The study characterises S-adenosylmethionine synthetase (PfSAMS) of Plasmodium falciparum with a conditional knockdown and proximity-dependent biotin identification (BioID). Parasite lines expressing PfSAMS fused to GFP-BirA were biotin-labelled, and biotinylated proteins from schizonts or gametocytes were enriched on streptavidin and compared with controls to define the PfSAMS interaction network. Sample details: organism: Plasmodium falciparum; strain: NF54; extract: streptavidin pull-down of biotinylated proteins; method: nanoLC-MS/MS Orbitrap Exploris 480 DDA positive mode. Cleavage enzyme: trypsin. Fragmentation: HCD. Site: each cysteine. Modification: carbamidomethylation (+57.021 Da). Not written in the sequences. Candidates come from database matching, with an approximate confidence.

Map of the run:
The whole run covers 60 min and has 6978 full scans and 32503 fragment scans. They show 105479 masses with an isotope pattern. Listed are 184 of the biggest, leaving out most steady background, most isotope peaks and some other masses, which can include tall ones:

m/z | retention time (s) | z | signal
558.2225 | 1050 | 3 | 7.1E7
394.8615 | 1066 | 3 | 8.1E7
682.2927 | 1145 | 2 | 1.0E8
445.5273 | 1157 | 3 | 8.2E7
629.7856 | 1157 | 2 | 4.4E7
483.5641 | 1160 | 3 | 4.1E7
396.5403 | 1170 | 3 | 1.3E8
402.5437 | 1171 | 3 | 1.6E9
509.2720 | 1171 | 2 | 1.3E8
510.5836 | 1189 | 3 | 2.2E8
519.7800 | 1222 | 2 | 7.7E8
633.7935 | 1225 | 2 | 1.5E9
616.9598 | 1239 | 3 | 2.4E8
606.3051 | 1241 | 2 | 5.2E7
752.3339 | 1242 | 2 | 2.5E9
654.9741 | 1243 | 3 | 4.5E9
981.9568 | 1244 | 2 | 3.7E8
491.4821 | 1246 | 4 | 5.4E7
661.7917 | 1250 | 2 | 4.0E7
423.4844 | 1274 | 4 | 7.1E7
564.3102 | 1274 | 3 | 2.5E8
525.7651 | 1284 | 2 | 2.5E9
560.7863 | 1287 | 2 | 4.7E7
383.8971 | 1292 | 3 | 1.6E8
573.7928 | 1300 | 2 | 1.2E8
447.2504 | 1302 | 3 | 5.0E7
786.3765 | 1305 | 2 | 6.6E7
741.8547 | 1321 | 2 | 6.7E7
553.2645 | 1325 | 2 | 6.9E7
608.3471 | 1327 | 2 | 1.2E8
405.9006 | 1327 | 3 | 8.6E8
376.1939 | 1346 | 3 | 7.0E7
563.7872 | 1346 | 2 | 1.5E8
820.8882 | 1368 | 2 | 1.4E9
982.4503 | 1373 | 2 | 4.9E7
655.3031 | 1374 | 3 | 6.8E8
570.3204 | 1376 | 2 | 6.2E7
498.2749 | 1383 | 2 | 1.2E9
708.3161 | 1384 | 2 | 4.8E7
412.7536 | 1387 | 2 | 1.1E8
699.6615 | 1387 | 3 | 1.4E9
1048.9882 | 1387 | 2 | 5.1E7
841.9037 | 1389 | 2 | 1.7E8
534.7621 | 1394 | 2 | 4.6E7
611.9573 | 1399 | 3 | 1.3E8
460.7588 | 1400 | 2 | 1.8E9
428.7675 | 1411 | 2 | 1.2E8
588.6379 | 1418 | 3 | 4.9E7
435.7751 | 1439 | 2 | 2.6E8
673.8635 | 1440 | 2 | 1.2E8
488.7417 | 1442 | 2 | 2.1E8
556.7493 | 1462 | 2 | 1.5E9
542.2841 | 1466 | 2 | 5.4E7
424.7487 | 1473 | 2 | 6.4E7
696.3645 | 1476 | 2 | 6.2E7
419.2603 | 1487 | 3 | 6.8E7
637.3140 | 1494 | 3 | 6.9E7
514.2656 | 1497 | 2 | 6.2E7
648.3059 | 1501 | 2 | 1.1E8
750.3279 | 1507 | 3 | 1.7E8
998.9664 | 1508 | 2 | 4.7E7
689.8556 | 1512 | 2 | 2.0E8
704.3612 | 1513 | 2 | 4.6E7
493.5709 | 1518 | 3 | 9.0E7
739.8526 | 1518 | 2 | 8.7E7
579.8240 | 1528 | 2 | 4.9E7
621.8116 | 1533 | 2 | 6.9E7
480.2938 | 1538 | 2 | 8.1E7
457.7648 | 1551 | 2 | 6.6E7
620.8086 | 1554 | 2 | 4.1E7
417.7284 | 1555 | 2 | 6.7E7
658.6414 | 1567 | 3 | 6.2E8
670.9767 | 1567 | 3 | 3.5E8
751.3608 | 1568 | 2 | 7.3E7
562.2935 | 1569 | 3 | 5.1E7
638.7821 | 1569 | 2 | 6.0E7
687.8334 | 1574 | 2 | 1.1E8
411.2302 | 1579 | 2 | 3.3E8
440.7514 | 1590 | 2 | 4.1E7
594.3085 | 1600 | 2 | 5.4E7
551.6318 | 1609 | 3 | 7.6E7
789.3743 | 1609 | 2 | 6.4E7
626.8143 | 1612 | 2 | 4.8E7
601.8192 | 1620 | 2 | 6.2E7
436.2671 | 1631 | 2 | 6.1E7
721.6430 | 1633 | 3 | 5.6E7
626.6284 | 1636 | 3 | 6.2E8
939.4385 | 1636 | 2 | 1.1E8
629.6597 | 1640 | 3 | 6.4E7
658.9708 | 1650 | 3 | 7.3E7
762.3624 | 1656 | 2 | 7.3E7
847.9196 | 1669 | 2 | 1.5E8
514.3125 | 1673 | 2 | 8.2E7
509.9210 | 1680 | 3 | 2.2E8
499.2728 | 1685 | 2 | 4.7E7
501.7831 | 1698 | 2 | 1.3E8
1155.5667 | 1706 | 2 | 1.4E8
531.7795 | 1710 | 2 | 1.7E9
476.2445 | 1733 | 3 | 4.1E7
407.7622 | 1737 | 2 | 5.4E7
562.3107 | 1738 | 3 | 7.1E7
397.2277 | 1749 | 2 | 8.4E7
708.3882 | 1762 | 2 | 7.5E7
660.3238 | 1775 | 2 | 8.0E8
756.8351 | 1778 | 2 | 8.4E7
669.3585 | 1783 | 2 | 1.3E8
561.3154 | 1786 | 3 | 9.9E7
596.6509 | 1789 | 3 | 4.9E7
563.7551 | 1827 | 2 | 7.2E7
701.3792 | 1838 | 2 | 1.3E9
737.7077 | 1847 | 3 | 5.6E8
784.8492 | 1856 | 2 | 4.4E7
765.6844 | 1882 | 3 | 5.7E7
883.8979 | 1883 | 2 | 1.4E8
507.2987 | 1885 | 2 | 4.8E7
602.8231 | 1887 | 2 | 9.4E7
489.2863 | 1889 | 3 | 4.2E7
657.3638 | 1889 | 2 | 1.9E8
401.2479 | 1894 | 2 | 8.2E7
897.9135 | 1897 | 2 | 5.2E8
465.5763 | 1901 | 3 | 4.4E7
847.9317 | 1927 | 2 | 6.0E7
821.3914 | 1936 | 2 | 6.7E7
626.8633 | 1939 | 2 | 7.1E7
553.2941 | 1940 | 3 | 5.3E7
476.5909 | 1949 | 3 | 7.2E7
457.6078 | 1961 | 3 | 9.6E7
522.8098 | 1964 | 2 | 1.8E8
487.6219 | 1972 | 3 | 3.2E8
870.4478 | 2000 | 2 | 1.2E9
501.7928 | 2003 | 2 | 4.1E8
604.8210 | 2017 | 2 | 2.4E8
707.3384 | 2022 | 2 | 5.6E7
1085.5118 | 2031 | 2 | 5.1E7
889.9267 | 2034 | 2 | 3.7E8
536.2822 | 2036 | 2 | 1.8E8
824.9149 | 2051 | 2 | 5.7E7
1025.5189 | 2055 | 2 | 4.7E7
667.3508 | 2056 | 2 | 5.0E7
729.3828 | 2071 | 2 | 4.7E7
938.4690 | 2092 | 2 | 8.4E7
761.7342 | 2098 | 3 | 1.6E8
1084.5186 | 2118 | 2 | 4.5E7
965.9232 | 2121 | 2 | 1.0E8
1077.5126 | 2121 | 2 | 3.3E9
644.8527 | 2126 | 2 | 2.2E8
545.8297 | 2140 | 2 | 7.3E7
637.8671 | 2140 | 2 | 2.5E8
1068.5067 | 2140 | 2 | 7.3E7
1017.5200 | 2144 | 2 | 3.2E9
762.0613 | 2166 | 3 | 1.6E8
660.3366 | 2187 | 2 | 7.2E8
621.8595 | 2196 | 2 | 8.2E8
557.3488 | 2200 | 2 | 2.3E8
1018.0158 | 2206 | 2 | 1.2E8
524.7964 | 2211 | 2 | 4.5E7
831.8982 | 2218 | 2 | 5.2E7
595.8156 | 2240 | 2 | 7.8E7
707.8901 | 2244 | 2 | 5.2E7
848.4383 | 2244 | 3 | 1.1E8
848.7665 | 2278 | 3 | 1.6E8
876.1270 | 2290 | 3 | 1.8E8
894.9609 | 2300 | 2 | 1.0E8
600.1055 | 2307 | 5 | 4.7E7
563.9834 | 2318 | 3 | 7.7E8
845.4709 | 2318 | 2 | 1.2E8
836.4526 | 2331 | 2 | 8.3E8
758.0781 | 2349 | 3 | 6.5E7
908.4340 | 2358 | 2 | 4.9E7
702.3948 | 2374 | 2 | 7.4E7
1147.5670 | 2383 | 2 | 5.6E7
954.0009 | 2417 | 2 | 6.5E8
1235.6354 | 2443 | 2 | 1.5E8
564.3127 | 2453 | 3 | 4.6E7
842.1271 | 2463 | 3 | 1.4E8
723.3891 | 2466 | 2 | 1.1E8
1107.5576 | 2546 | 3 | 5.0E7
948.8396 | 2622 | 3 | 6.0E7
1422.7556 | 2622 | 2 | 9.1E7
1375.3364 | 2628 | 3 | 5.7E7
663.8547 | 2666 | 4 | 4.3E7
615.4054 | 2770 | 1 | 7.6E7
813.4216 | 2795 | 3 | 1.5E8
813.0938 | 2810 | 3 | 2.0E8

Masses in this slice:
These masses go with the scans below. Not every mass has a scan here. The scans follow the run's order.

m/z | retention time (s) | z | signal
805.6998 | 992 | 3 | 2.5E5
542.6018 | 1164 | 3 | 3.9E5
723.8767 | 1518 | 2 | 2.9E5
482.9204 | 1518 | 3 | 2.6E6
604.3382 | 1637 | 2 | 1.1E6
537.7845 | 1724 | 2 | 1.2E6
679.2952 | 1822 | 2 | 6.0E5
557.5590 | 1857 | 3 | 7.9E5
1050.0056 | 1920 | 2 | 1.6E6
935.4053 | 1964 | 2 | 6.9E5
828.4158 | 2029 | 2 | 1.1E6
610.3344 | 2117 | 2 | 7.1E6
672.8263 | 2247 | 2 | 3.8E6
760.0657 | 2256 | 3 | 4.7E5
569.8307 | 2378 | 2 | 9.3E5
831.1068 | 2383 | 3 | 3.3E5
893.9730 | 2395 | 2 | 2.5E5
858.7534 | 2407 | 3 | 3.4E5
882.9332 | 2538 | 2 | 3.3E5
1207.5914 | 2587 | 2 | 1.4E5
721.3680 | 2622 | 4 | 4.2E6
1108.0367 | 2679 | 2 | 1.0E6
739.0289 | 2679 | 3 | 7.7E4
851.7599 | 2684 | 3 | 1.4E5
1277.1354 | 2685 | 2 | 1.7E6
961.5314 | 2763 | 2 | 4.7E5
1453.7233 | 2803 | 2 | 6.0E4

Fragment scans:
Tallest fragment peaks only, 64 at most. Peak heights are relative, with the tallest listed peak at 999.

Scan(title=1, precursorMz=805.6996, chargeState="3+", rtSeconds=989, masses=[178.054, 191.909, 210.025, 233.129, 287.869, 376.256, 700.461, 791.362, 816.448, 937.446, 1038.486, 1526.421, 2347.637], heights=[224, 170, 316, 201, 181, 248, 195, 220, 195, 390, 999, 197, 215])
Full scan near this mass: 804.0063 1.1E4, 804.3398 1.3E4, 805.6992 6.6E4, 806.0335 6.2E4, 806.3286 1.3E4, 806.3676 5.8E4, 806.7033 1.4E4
Best match: VSGPYENSENSNVTSESEETKK
Probability correct: 0.60
Close rivals: anything else - 0.40
Peak labels: 1038.486 y9 | 937.446 y8 | 376.256 y3 | 791.362 y14(2+)

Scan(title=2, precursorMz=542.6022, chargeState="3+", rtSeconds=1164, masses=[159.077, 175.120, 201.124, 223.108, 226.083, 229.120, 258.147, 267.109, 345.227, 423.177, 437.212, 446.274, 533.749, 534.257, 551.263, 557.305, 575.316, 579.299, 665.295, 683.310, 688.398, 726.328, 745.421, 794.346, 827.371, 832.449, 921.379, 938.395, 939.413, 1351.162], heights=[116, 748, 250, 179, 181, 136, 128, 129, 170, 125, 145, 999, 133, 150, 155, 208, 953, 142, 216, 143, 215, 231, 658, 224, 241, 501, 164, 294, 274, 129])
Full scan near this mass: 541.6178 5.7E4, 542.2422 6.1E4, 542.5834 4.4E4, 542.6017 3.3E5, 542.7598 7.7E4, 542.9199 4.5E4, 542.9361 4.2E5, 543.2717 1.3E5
Best match: GLHENNESGLETAVR
Probability correct: 0.99
Peak labels: 446.274 y4 | 575.316 y5 | 175.120 y1 | 745.421 y7 | 832.449 y8 | 938.395 b9 | 726.328 b14(2+) | 794.346 b7 | 665.295 b6 | 688.398 y6 | 557.305 y5-H2O | 345.227 y3 | 921.379 b9-NH3 | 551.263 b5 | 437.212 b4 | 267.109 HE internal | 258.147 SGL internal

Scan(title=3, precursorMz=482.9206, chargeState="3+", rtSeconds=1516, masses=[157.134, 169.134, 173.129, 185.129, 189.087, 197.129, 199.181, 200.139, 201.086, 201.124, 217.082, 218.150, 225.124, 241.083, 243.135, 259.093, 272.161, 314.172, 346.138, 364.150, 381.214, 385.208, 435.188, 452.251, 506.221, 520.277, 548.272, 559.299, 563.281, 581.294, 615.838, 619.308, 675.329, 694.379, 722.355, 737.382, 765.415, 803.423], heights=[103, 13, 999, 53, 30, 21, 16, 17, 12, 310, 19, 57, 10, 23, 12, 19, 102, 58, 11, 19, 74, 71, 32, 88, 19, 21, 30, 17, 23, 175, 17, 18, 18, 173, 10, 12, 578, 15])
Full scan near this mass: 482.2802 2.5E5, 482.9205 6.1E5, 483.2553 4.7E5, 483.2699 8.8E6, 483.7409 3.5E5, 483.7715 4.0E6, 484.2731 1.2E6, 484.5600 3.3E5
Best match: SELSNLKEEIER
Probability correct: 0.90
Peak labels: 189.087 a2 | 217.082 b2 | 675.329 y5 | 559.299 y9(2+) | 615.838 y10(2+) | 803.423 y6

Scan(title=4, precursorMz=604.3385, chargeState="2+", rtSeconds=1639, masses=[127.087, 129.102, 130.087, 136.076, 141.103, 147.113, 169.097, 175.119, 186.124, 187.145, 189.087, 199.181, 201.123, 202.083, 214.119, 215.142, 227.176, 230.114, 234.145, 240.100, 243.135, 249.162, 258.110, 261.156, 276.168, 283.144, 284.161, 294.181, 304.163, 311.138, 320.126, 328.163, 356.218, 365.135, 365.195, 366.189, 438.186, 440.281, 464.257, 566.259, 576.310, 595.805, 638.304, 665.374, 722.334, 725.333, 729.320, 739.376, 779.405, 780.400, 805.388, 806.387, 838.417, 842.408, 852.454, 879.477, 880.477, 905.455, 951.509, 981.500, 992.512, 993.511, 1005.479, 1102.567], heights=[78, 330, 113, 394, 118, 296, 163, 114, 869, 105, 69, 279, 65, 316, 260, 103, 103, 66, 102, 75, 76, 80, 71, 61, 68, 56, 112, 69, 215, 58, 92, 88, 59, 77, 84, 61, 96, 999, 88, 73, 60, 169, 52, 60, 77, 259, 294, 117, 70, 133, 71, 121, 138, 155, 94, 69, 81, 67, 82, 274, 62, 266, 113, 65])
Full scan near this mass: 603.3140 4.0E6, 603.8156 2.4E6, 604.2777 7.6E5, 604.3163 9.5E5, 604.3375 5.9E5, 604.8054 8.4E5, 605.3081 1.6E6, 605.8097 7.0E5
Best match: IIEIYSNVTR
Probability correct: 0.99
Peak labels: 136.076 immonium Y | 199.181 a2 | 981.500 y8 | 739.376 y6 | 175.119 y1 | 227.176 b2 | 852.454 y7 | 276.168 y2 | 576.310 y5 | 356.218 b3

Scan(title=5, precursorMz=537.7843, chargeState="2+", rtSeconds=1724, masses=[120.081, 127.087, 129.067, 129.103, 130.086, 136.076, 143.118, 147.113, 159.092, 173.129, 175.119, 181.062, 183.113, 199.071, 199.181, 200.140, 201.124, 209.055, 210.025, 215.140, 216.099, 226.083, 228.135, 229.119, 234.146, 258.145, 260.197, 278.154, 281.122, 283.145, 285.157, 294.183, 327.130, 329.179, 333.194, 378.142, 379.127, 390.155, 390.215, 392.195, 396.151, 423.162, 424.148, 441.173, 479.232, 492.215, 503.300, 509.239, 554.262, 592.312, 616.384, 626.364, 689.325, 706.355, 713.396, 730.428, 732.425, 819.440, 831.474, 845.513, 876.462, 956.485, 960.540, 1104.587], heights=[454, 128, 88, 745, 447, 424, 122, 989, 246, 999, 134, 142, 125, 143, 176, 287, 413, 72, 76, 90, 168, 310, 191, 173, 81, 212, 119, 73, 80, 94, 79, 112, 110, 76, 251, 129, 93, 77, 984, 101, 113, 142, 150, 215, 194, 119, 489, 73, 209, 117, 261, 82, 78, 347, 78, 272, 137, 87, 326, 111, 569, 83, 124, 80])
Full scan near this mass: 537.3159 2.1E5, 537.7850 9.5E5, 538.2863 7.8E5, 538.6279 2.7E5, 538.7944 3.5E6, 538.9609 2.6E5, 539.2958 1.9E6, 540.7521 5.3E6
Best match: ENTNLLGWK
Probability correct: 0.99
Peak labels: 147.113 y1 | 390.215 y3 | 129.103 y1-H2O | 503.300 y4 | 130.086 y1-NH3 | 831.474 y7 | 226.083 b2-H2O | 730.428 y6 | 616.384 y5 | 333.194 y2 | 159.092 immonium W | 441.173 b4-H2O | 554.262 b5-H2O | 216.099 a2 | 327.130 b3-H2O | 713.396 y6-NH3

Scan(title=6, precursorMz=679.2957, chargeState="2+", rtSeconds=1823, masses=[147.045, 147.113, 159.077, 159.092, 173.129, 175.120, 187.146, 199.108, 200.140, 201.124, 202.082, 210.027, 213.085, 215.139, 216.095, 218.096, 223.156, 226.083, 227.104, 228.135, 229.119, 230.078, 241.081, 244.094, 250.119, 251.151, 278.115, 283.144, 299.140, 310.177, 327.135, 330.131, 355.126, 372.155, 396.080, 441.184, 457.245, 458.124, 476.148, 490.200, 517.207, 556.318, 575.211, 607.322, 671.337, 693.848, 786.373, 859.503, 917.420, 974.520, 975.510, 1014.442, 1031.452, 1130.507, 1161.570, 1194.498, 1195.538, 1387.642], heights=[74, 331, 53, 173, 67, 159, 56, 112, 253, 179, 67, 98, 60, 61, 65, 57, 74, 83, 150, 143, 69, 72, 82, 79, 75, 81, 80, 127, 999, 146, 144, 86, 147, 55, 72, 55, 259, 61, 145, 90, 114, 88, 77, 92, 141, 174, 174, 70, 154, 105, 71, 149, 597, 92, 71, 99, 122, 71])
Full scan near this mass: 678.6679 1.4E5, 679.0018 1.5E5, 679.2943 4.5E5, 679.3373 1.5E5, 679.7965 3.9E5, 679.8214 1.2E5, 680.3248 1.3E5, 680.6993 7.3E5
Best match: YYNMDDVFYK
Probability correct: 0.99
Peak labels: 299.140 a2 | 1031.452 y8 | 147.113 y1 | 457.245 y3 | 786.373 y6 | 917.420 y7 | 1014.442 y8-NH3 | 310.177 y2 | 476.148 NMDD internal | 327.135 b2 | 671.337 y5 | 1194.498 y9 | 556.318 y4 | 330.131 DDV internal | 278.115 YN internal | 250.119 YN-CO internal | 441.184 b3

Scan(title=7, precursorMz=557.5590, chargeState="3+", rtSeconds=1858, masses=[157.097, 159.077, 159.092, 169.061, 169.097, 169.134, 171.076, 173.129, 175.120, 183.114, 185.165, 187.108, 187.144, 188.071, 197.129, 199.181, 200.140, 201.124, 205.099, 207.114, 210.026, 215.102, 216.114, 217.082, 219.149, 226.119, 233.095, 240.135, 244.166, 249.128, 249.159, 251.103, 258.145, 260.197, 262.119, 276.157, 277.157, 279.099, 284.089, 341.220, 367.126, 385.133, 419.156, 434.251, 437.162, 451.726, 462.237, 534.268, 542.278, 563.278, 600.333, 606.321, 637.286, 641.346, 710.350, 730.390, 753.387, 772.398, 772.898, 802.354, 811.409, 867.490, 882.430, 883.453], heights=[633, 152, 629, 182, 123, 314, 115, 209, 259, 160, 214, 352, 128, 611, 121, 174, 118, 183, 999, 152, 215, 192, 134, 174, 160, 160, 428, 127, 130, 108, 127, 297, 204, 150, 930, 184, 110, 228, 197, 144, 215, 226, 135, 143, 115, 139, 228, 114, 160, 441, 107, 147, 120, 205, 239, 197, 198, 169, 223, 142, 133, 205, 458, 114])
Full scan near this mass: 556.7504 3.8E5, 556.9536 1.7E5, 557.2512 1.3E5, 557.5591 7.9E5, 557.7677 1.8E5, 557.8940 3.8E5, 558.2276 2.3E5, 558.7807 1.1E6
Best match: unassigned

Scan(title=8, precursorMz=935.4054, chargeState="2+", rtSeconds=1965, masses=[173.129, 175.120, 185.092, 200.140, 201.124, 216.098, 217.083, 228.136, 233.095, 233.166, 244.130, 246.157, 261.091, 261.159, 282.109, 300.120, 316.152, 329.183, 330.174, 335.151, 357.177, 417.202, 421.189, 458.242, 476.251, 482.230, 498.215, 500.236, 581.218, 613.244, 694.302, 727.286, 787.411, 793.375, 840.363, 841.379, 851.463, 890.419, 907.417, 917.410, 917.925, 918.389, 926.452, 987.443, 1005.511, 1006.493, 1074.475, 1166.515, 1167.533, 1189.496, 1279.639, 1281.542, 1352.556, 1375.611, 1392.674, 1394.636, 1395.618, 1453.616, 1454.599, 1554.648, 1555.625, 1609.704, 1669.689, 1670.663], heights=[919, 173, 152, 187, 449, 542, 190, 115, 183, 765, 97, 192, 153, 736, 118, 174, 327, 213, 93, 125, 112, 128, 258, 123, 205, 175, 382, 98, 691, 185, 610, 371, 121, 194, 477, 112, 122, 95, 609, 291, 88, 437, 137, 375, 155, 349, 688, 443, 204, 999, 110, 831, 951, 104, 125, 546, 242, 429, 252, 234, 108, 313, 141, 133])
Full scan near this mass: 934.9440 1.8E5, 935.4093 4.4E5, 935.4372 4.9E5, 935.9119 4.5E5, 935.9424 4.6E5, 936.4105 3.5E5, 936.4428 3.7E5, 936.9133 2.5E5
Best match: SLDTTYDSFLNDYCR
Probability correct: 0.99
Peak labels: 1189.496 y9 | 1352.556 y10 | 173.129 a2 | 1074.475 y8 | 840.363 y6 | 201.124 b2 | 1453.616 y11 | 498.215 y3 | 987.443 y7 | 727.286 y5 | 316.152 b3 | 1554.648 y12 | 613.244 y4 | 175.120 y1 | 1669.689 y13 | 417.202 b4 | 335.151 y2 | 500.236 b5-H2O
Likely co-fragmented peptide: FLSQIDCVNVLCCNK (2+, m/z 935.44): 261.159 b2 | 421.189 y3 | 476.251 b4 | 581.218 y4 | 694.302 y5 | 793.375 y6 | 907.417 y7 | 1166.515 y9 | 1281.542 y10 | 1394.636 y11

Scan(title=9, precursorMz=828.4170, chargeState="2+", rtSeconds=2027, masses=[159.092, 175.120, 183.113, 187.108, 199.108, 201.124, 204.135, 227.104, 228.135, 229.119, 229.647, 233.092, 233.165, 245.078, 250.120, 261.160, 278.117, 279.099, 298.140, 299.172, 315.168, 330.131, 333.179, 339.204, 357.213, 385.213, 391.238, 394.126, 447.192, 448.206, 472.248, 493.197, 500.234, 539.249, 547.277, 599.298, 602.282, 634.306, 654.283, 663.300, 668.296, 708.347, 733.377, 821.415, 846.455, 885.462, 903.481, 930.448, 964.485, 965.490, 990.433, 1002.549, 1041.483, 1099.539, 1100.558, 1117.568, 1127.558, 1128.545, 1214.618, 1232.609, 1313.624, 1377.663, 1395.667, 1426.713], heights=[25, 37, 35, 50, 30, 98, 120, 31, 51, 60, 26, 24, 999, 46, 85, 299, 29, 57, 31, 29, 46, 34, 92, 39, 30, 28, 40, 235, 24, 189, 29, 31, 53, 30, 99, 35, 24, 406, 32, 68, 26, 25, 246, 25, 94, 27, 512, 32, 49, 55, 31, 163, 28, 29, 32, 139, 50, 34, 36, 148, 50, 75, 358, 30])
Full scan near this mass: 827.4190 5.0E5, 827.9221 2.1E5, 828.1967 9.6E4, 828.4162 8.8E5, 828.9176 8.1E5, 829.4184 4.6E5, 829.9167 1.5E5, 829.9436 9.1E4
Best match: FIYDDVGLVSVDEGK
Probability correct: 0.99
Peak labels: 233.165 a2 | 903.481 y9 | 634.306 y6 | 1395.667 y13 | 261.160 b2 | 733.377 y7 | 394.126 YDD internal | 448.206 y4 | 1002.549 y10 | 1232.609 y12 | 1117.568 y11 | 204.135 y2 | 547.277 y5 | 846.455 y8 | 333.179 y3 | 1377.663 y13-H2O | 279.099 YD internal | 187.108 y2-NH3 | 315.168 y3-H2O | 245.078 DE internal | 330.131 DDV internal | 1100.558 y11-NH3 | 654.283 b5 | 493.197 YDDV internal | 357.213 GLVS internal | 539.249 b4 | 885.462 y9-H2O

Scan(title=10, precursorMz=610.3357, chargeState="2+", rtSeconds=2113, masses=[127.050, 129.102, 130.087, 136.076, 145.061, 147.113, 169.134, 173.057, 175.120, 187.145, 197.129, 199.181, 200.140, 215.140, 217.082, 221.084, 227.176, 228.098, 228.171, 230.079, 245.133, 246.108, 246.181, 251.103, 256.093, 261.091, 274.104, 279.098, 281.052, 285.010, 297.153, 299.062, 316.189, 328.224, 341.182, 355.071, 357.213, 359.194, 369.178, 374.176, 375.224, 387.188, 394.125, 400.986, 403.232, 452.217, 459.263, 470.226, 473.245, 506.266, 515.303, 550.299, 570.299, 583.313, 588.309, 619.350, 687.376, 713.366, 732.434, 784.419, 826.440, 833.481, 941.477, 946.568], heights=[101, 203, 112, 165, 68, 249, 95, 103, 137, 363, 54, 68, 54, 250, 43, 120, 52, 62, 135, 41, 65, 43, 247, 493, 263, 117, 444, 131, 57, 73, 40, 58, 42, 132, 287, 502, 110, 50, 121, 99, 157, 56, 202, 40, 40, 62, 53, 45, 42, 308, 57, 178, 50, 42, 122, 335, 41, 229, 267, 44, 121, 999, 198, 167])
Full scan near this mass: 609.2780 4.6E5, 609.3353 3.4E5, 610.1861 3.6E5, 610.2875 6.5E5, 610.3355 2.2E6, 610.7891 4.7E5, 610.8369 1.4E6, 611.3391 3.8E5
Best match: GDTITLIMEVK
Probability correct: 0.99
Peak labels: 833.481 y7 | 274.104 b3 | 187.145 TI-CO internal | 619.350 y5 | 506.266 y4 | 732.434 y6 | 256.093 b3-H2O | 215.140 TI internal | 147.113 y1 | 246.181 y2 | 129.102 y1-H2O | 946.568 y8 | 375.224 y3 | 228.171 y2-H2O | 328.224 ITL internal | 369.178 b4-H2O | 261.091 ME internal | 130.087 y1-NH3 | 357.213 y3-H2O | 173.057 b2 | 374.176 IME internal | 199.181 LI-CO internal | 145.061 a2 | 245.133 IM internal | 515.303 y9-H2O(2+) | 387.188 b4 | 197.129 TI-H2O internal | 459.263 TLIM internal | 227.176 LI internal | 359.194 a4 | 470.226 b5-H2O | 217.082 DT internal | 246.108 a3 | 316.189 TIT internal | 473.245 IMEV internal | 583.313 b6-H2O

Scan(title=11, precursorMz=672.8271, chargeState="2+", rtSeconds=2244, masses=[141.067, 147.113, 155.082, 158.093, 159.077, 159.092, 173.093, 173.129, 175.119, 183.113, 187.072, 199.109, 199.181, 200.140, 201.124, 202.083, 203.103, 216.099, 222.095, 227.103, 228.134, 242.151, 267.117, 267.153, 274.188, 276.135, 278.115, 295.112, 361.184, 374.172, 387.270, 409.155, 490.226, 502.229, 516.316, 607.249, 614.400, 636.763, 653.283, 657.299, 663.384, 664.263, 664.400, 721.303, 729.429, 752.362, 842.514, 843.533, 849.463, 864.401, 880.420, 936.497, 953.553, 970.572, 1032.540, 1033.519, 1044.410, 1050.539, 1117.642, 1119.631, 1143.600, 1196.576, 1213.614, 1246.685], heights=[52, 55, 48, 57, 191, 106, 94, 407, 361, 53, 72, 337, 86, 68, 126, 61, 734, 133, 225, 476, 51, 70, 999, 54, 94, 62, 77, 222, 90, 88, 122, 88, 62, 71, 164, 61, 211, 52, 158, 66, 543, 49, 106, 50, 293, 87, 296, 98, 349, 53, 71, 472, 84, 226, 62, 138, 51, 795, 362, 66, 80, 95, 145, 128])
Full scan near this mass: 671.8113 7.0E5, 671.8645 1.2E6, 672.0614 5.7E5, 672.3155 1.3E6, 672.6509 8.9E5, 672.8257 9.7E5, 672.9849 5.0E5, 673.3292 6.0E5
Best match: MYNSWFEIVR
Probability correct: 0.99
Peak labels: 267.117 a2 | 1050.539 y8 | 663.384 y5 | 936.497 y7 | 175.119 y1 | 849.463 y6 | 295.112 b2 | 516.316 y4 | 1213.614 y9 | 1033.519 y8-NH3 | 387.270 y3 | 159.092 immonium W | 1196.576 y9-NH3 | 274.188 y2 | 409.155 b3 | 278.115 YN internal | 202.083 NS internal | 158.093 y1-NH3 | 664.263 b5-H2O

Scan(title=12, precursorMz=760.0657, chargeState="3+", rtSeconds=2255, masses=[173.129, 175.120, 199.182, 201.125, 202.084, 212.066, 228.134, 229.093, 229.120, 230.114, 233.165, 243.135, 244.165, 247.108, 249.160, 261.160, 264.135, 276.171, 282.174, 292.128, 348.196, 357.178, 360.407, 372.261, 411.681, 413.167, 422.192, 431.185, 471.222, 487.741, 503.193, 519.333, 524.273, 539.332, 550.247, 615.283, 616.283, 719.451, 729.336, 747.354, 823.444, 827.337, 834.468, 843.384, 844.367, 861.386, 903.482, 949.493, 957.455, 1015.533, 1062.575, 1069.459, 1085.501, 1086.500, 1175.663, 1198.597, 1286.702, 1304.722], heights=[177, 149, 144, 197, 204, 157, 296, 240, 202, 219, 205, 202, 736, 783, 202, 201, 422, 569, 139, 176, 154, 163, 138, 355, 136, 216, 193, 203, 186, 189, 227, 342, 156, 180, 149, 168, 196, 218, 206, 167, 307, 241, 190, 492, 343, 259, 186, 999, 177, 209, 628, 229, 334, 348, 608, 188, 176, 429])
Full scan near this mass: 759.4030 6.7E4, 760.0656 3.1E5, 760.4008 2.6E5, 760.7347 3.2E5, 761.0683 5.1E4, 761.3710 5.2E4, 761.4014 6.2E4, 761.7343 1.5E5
Best match: QYNNLNNLELIDDSIFKPK
Probability correct: 0.99
Peak labels: 949.493 y8 | 244.165 y2 | 1062.575 y9 | 1175.663 y10 | 276.171 FK internal | 843.384 b7-H2O | 1304.722 y11 | 264.135 a2 | 372.261 y3 | 1086.500 b9-NH3 | 844.367 b7-NH3 | 519.333 y4 | 1085.501 b9-H2O | 823.444 y14(2+) | 228.134 NL internal | 861.386 b7 | 229.093 NN internal | 503.193 b4-NH3 | 719.451 y6 | 729.336 b6-H2O | 233.165 IF-CO internal | 229.120 ID internal | 243.135 LE internal | 261.160 IF internal | 201.125 SI internal | 616.283 b5-NH3 | 834.468 y7 | 1198.597 b10-H2O | 471.222 NNLE internal | 957.455 b8-NH3 | 173.129 SI-CO internal | 292.128 b2 | 1286.702 y11-H2O | 615.283 b5-H2O | 747.354 b6 | 357.178 NLE internal

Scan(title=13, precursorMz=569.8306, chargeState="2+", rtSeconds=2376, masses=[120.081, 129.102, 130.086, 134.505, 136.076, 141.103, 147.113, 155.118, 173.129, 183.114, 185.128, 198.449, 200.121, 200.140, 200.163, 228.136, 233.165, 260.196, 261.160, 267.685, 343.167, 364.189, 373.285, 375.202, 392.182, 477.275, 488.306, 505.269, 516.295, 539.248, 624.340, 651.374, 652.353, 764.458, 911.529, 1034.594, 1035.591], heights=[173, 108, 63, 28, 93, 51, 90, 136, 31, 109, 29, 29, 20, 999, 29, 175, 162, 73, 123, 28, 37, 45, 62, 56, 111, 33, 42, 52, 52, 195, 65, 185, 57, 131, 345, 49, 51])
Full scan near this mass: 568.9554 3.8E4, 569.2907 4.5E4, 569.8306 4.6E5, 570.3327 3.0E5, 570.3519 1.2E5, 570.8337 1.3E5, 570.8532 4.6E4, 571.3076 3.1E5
Best match: NIFIYDIIK
Probability correct: 0.99
Peak labels: 200.140 a2 | 911.529 y7 | 539.248 FIYD internal | 651.374 y5 | 228.136 b2 | 120.081 immonium F | 233.165 IF-CO internal | 764.458 y6 | 261.160 IF internal | 392.182 IYD internal | 129.102 y1-H2O | 136.076 immonium Y | 147.113 y1 | 260.196 y2 | 130.086 y1-NH3 | 373.285 y3 | 375.202 b3 | 505.269 IYDI internal | 488.306 y4

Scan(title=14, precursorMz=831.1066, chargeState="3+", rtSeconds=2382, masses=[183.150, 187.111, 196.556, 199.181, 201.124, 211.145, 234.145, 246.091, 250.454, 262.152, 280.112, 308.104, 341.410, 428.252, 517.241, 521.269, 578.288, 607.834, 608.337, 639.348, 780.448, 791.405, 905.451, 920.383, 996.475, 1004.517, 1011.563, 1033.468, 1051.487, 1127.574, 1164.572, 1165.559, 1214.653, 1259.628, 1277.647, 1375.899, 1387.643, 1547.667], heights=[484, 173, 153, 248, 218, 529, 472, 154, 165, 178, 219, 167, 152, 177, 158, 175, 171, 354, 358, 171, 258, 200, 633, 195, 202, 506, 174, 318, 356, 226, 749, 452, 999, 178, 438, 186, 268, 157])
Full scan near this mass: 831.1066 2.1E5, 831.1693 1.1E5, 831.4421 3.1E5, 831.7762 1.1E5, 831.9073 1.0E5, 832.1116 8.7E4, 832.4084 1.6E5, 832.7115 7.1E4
Best match: EEQNQAHTILLPLVNNVMNVSK
Probability correct: 0.90
Peak labels: 1214.653 y11 | 1164.572 b10 | 905.451 y8 | 211.145 LP internal | 1004.517 y9 | 183.150 LP-CO internal | 234.145 y2 | 1277.647 b11 | 608.337 y11(2+) iso1 | 1051.487 b9 | 607.834 y11(2+) | 1033.468 b9-H2O | 791.405 y7 | 920.383 b8-H2O | 1259.628 b11-H2O | 578.288 y5 | 517.241 b9-H2O(2+) | 246.091 MN internal

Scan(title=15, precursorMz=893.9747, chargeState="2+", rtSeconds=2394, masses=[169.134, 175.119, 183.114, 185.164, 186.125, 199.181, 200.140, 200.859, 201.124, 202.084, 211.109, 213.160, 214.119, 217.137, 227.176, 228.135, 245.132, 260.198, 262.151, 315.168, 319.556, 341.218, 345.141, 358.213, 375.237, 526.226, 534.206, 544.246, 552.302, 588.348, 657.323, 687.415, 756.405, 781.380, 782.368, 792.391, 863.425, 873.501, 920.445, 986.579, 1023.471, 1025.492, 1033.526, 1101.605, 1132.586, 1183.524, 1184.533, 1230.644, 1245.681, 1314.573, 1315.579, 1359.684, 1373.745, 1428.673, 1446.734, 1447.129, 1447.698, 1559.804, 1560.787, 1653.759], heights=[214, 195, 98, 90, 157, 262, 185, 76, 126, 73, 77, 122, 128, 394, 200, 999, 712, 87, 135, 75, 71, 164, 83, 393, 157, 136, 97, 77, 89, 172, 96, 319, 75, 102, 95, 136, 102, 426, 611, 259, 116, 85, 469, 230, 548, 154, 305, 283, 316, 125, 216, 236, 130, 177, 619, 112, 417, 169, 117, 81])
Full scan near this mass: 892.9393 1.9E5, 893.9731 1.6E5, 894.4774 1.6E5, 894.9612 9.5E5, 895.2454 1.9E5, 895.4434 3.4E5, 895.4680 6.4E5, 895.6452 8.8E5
Best match: INISEEDLWVNVISR
Probability correct: 0.99
Peak labels: 228.135 b2 | 1446.734 y12 | 873.501 y7 | 358.213 y3-NH3 | 687.415 y6 | 1230.644 y10 | 986.579 y8 | 1359.684 y11 | 1101.605 y9 | 175.119 y1 | 200.140 a2 | 588.348 y5 | 1559.804 y13 | 341.218 b3 | 375.237 y3 | 262.151 y2 | 211.109 b2-NH3 | 315.168 NIS internal
Likely co-fragmented peptide: TGDAAQIVIGAGINMAMR (2+, m/z 894.96): 345.141 b4 | 657.323 b7 | 792.391 y7 | 863.425 y8 | 920.445 y9 | 1033.526 y10 | 1245.681 y12 | 1373.745 y13

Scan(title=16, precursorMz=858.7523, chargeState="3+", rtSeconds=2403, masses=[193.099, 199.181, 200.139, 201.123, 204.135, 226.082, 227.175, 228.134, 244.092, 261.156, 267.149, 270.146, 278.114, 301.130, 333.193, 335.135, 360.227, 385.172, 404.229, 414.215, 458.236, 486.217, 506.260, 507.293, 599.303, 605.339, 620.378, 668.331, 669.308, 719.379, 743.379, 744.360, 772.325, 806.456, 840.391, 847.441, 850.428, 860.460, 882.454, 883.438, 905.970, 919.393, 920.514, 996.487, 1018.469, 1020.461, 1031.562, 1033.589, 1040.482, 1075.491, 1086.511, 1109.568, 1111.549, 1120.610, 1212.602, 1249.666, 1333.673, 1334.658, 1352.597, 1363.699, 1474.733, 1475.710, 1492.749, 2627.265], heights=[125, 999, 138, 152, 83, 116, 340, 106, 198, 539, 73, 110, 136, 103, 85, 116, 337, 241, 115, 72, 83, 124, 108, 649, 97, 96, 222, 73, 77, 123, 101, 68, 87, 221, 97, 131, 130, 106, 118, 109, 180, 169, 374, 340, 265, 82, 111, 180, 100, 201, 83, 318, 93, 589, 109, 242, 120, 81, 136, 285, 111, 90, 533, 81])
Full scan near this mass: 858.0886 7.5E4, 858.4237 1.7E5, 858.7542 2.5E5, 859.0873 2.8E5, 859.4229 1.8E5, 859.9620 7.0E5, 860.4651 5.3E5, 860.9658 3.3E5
Best match: YHNIDEFVGYNIINYNVDMLK
Probability correct: 0.98
Peak labels: 996.487 y8 | 1109.568 y9 | 1018.469 b8 | 1075.491 b9 | 919.393 b7 | 1352.597 b11 | 719.379 y6 | 882.454 y7 | 506.260 y4 | 301.130 b2 | 605.339 y5 | 772.325 b6

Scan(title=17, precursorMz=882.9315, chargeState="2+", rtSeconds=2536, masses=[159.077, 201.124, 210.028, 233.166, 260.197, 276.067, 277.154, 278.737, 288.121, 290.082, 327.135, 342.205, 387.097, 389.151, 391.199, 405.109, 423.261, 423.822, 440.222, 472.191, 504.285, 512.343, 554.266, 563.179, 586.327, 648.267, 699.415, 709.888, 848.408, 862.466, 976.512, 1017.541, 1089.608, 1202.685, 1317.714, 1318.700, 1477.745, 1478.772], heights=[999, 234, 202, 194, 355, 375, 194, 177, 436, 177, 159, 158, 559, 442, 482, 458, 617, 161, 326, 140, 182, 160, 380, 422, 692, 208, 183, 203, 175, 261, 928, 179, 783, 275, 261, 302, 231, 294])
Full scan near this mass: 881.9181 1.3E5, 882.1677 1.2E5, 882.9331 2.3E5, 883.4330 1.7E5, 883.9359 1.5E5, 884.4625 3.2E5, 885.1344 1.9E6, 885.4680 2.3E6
Best match: SAECDIINYLYYLK
Probability correct: 0.99
Peak labels: 159.077 b2 | 976.512 y7 | 1089.608 y8 | 586.327 y4 | 423.261 y3 | 387.097 ECD-H2O internal | 391.199 INY internal | 405.109 ECD internal | 389.151 CDI internal | 288.121 b3 | 563.179 b5 | 554.266 NYLY internal | 276.067 CD internal | 260.197 y2 | 440.222 YLY internal | 1202.685 y9 | 862.466 y6 | 1317.714 y10 | 1477.745 y11 | 277.154 YL internal | 699.415 y5 | 504.285 IINY internal | 290.082 EC internal | 327.135 YY internal | 342.205 DII internal

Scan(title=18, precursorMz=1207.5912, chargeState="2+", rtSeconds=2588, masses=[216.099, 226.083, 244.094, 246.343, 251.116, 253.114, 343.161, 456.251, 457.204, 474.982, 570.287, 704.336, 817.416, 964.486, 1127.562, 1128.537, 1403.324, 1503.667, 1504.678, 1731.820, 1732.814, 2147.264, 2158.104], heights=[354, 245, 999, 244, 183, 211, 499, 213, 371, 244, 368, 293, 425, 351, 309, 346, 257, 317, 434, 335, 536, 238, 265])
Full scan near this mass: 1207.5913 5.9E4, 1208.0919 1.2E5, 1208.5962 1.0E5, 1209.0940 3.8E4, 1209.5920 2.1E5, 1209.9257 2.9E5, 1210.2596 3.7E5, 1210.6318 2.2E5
Best match: NEVNLLDINDFYFLNNTNNK
Probability correct: 0.99
Peak labels: 244.094 b2 | 1732.814 y14 iso1 | 343.161 b3 | 1504.678 y12 iso1 | 817.416 y7 | 457.204 b4 | 570.287 b5 | 216.099 a2 | 964.486 y8 | 1731.820 y14 | 1503.667 y12 | 1127.562 y9 | 704.336 y6 | 226.083 b2-H2O

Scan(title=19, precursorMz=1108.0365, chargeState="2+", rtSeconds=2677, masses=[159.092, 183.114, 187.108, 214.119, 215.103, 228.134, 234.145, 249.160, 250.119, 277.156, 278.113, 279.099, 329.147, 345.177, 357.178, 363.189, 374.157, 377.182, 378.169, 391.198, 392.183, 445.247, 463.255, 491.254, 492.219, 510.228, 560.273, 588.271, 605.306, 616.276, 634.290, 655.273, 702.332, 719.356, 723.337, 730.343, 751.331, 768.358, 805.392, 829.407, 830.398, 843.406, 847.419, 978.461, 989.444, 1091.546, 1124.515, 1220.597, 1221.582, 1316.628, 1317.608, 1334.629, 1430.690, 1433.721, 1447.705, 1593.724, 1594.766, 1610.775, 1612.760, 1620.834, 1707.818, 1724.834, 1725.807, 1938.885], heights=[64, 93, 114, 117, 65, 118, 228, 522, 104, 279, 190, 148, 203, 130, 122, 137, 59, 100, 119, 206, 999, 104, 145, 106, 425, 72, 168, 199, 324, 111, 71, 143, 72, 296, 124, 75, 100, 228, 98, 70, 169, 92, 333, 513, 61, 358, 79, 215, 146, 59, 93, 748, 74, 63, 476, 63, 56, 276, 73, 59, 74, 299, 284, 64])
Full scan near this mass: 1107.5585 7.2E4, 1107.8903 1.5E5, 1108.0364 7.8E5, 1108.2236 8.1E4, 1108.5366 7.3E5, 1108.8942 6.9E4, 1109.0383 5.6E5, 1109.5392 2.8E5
Best match: IYDVNYINELMQNLEESK
Probability correct: 0.99
Peak labels: 392.183 b3 | 1334.629 y11 | 249.160 a2 | 978.461 y8 | 1447.705 y12 | 1091.546 y9 | 847.419 y7 | 605.306 y5 | 1724.834 y14 | 719.356 y6 | 277.156 b2 | 1610.775 b13 | 234.145 y2 | 768.358 b6 | 1220.597 y10 | 391.198 NYI internal | 329.147 DVN internal | 588.271 b5-NH3 | 278.113 NY internal | 830.398 y7-NH3 | 279.099 YD internal | 463.255 a4 | 363.189 y3 | 345.177 y3-H2O | 357.178 INE internal | 378.169 YDV internal | 228.134 IN internal | 214.119 VN internal | 187.108 DV-CO internal | 491.254 b4 | 250.119 NY-CO internal | 751.331 b6-NH3 | 377.182 VNY internal | 1317.608 y11-NH3 | 1124.515 b9 | 1707.818 y14-NH3 | 1430.690 y12-NH3 | 702.332 y6-NH3 | 829.407 y7-H2O | 215.103 DV internal | 1938.885 y16 | 1593.724 b13-NH3 | 1316.628 y11-H2O

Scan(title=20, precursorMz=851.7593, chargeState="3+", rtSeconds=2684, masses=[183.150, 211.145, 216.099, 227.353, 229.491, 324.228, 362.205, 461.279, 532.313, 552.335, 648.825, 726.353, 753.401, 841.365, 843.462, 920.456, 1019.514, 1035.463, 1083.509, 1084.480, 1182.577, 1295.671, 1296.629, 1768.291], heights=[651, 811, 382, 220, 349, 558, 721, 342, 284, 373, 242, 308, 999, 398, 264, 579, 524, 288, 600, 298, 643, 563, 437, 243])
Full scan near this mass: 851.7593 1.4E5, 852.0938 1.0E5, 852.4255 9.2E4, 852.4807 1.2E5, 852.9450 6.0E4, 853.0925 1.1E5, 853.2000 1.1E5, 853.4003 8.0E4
Best match: WSYEEINIADLSLVDCIAVSQK
Probability correct: 0.90
Peak labels: 362.205 y3 | 920.456 y8 | 1019.514 y9 | 461.279 y4 | 1035.463 b8 | 532.313 y5

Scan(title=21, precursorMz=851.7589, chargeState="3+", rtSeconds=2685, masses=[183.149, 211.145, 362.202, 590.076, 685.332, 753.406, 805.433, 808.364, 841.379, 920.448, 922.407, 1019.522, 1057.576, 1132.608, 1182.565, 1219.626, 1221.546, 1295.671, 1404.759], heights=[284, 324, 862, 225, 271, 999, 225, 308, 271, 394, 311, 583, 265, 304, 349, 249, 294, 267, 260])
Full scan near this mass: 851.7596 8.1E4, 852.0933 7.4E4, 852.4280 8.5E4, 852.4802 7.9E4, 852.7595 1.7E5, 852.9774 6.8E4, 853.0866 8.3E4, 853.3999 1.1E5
Same precursor as scan 20 and at about the same time. The peaks in common include that scan's y3, y8 and y9.
Best match: WSYEEINIADLSLVDCIAVSQK
Probability correct: 0.90
Peak labels: 362.202 y3 | 1019.522 y9 | 920.448 y8 | 922.407 b7 | 808.364 b6 | 1132.608 y10 | 1221.546 b10 | 1219.626 y11 | 805.433 y7

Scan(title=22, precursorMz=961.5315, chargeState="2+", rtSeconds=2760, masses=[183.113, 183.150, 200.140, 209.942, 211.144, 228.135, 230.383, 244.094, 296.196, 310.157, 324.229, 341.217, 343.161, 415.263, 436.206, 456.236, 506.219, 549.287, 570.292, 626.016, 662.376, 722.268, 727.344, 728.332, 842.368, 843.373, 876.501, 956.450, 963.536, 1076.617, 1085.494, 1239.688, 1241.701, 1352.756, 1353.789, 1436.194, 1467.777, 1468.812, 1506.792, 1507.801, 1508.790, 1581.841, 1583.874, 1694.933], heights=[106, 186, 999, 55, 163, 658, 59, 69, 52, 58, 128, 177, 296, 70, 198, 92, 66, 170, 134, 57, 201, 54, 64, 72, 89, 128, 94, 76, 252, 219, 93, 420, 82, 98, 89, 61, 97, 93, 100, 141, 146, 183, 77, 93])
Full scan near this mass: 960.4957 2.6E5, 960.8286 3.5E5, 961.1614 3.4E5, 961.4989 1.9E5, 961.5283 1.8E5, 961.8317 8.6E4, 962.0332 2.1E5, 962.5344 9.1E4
Best match: NIINDIYLSTILIDSSK
Probability correct: 0.99
Peak labels: 200.140 a2 | 228.135 b2 | 1239.688 y11 | 343.161 IND internal | 963.536 y9 | 1076.617 y10 | 662.376 y6 | 436.206 y4 | 1581.841 y14 | 341.217 b3 | 549.287 y5 | 570.292 b5 | 1352.756 y12 | 1467.777 y13 | 876.501 y8 | 1468.812 b13-H2O | 1694.933 y15 | 1583.874 b14-H2O

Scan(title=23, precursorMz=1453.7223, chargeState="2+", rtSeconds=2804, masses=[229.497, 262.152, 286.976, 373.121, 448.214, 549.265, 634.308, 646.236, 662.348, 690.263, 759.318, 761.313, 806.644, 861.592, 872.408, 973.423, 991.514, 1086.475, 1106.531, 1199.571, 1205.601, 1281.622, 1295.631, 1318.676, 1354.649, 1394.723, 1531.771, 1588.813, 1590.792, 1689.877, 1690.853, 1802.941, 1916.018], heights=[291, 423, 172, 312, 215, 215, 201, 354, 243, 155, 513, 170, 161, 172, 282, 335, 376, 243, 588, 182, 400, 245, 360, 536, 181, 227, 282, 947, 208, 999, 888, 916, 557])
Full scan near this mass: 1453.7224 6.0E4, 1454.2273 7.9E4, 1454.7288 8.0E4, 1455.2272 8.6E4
Best match: MTLPCDCLLLTGNVLVDESLLTGESR
Probability correct: 0.99
Peak labels: 1689.877 y16 | 1588.813 y15 | 1802.941 y17 | 1106.531 y10 | 1916.018 y18 | 1318.676 y12 | 759.318 PCDCLL internal | 262.152 y2 | 1205.601 y11 | 991.514 y9 | 646.236 PCDCL internal | 1531.771 y14 | 1086.475 b9-H2O | 662.348 y6 | 448.214 y4 | 549.265 y5 | 1199.571 b10-H2O

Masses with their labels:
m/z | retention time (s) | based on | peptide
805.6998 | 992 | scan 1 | VSGPYENSENSNVTSESEETKK (uncertain)
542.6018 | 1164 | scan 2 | GLHENNESGLETAVR
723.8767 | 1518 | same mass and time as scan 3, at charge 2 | SELSNLKEEIER
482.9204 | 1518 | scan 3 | SELSNLKEEIER
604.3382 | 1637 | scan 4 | IIEIYSNVTR
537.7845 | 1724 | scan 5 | ENTNLLGWK
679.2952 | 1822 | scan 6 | YYNMDDVFYK
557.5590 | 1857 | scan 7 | unknown
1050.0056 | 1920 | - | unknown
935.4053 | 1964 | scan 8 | SLDTTYDSFLNDYCR
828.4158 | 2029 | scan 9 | FIYDDVGLVSVDEGK
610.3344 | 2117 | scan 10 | GDTITLIMEVK
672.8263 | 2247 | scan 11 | MYNSWFEIVR
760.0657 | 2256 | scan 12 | QYNNLNNLELIDDSIFKPK
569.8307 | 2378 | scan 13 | NIFIYDIIK
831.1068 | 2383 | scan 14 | EEQNQAHTILLPLVNNVMNVSK
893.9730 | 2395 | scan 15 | INISEEDLWVNVISR
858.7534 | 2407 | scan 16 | YHNIDEFVGYNIINYNVDMLK
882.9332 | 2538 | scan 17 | SAECDIINYLYYLK
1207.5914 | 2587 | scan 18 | NEVNLLDINDFYFLNNTNNK
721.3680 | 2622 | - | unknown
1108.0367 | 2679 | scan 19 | IYDVNYINELMQNLEESK
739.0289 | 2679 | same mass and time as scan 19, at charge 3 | IYDVNYINELMQNLEESK
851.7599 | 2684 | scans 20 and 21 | WSYEEINIADLSLVDCIAVSQK
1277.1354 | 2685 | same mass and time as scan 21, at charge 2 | WSYEEINIADLSLVDCIAVSQK
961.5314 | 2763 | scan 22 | NIINDIYLSTILIDSSK
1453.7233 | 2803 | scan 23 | MTLPCDCLLLTGNVLVDESLLTGESR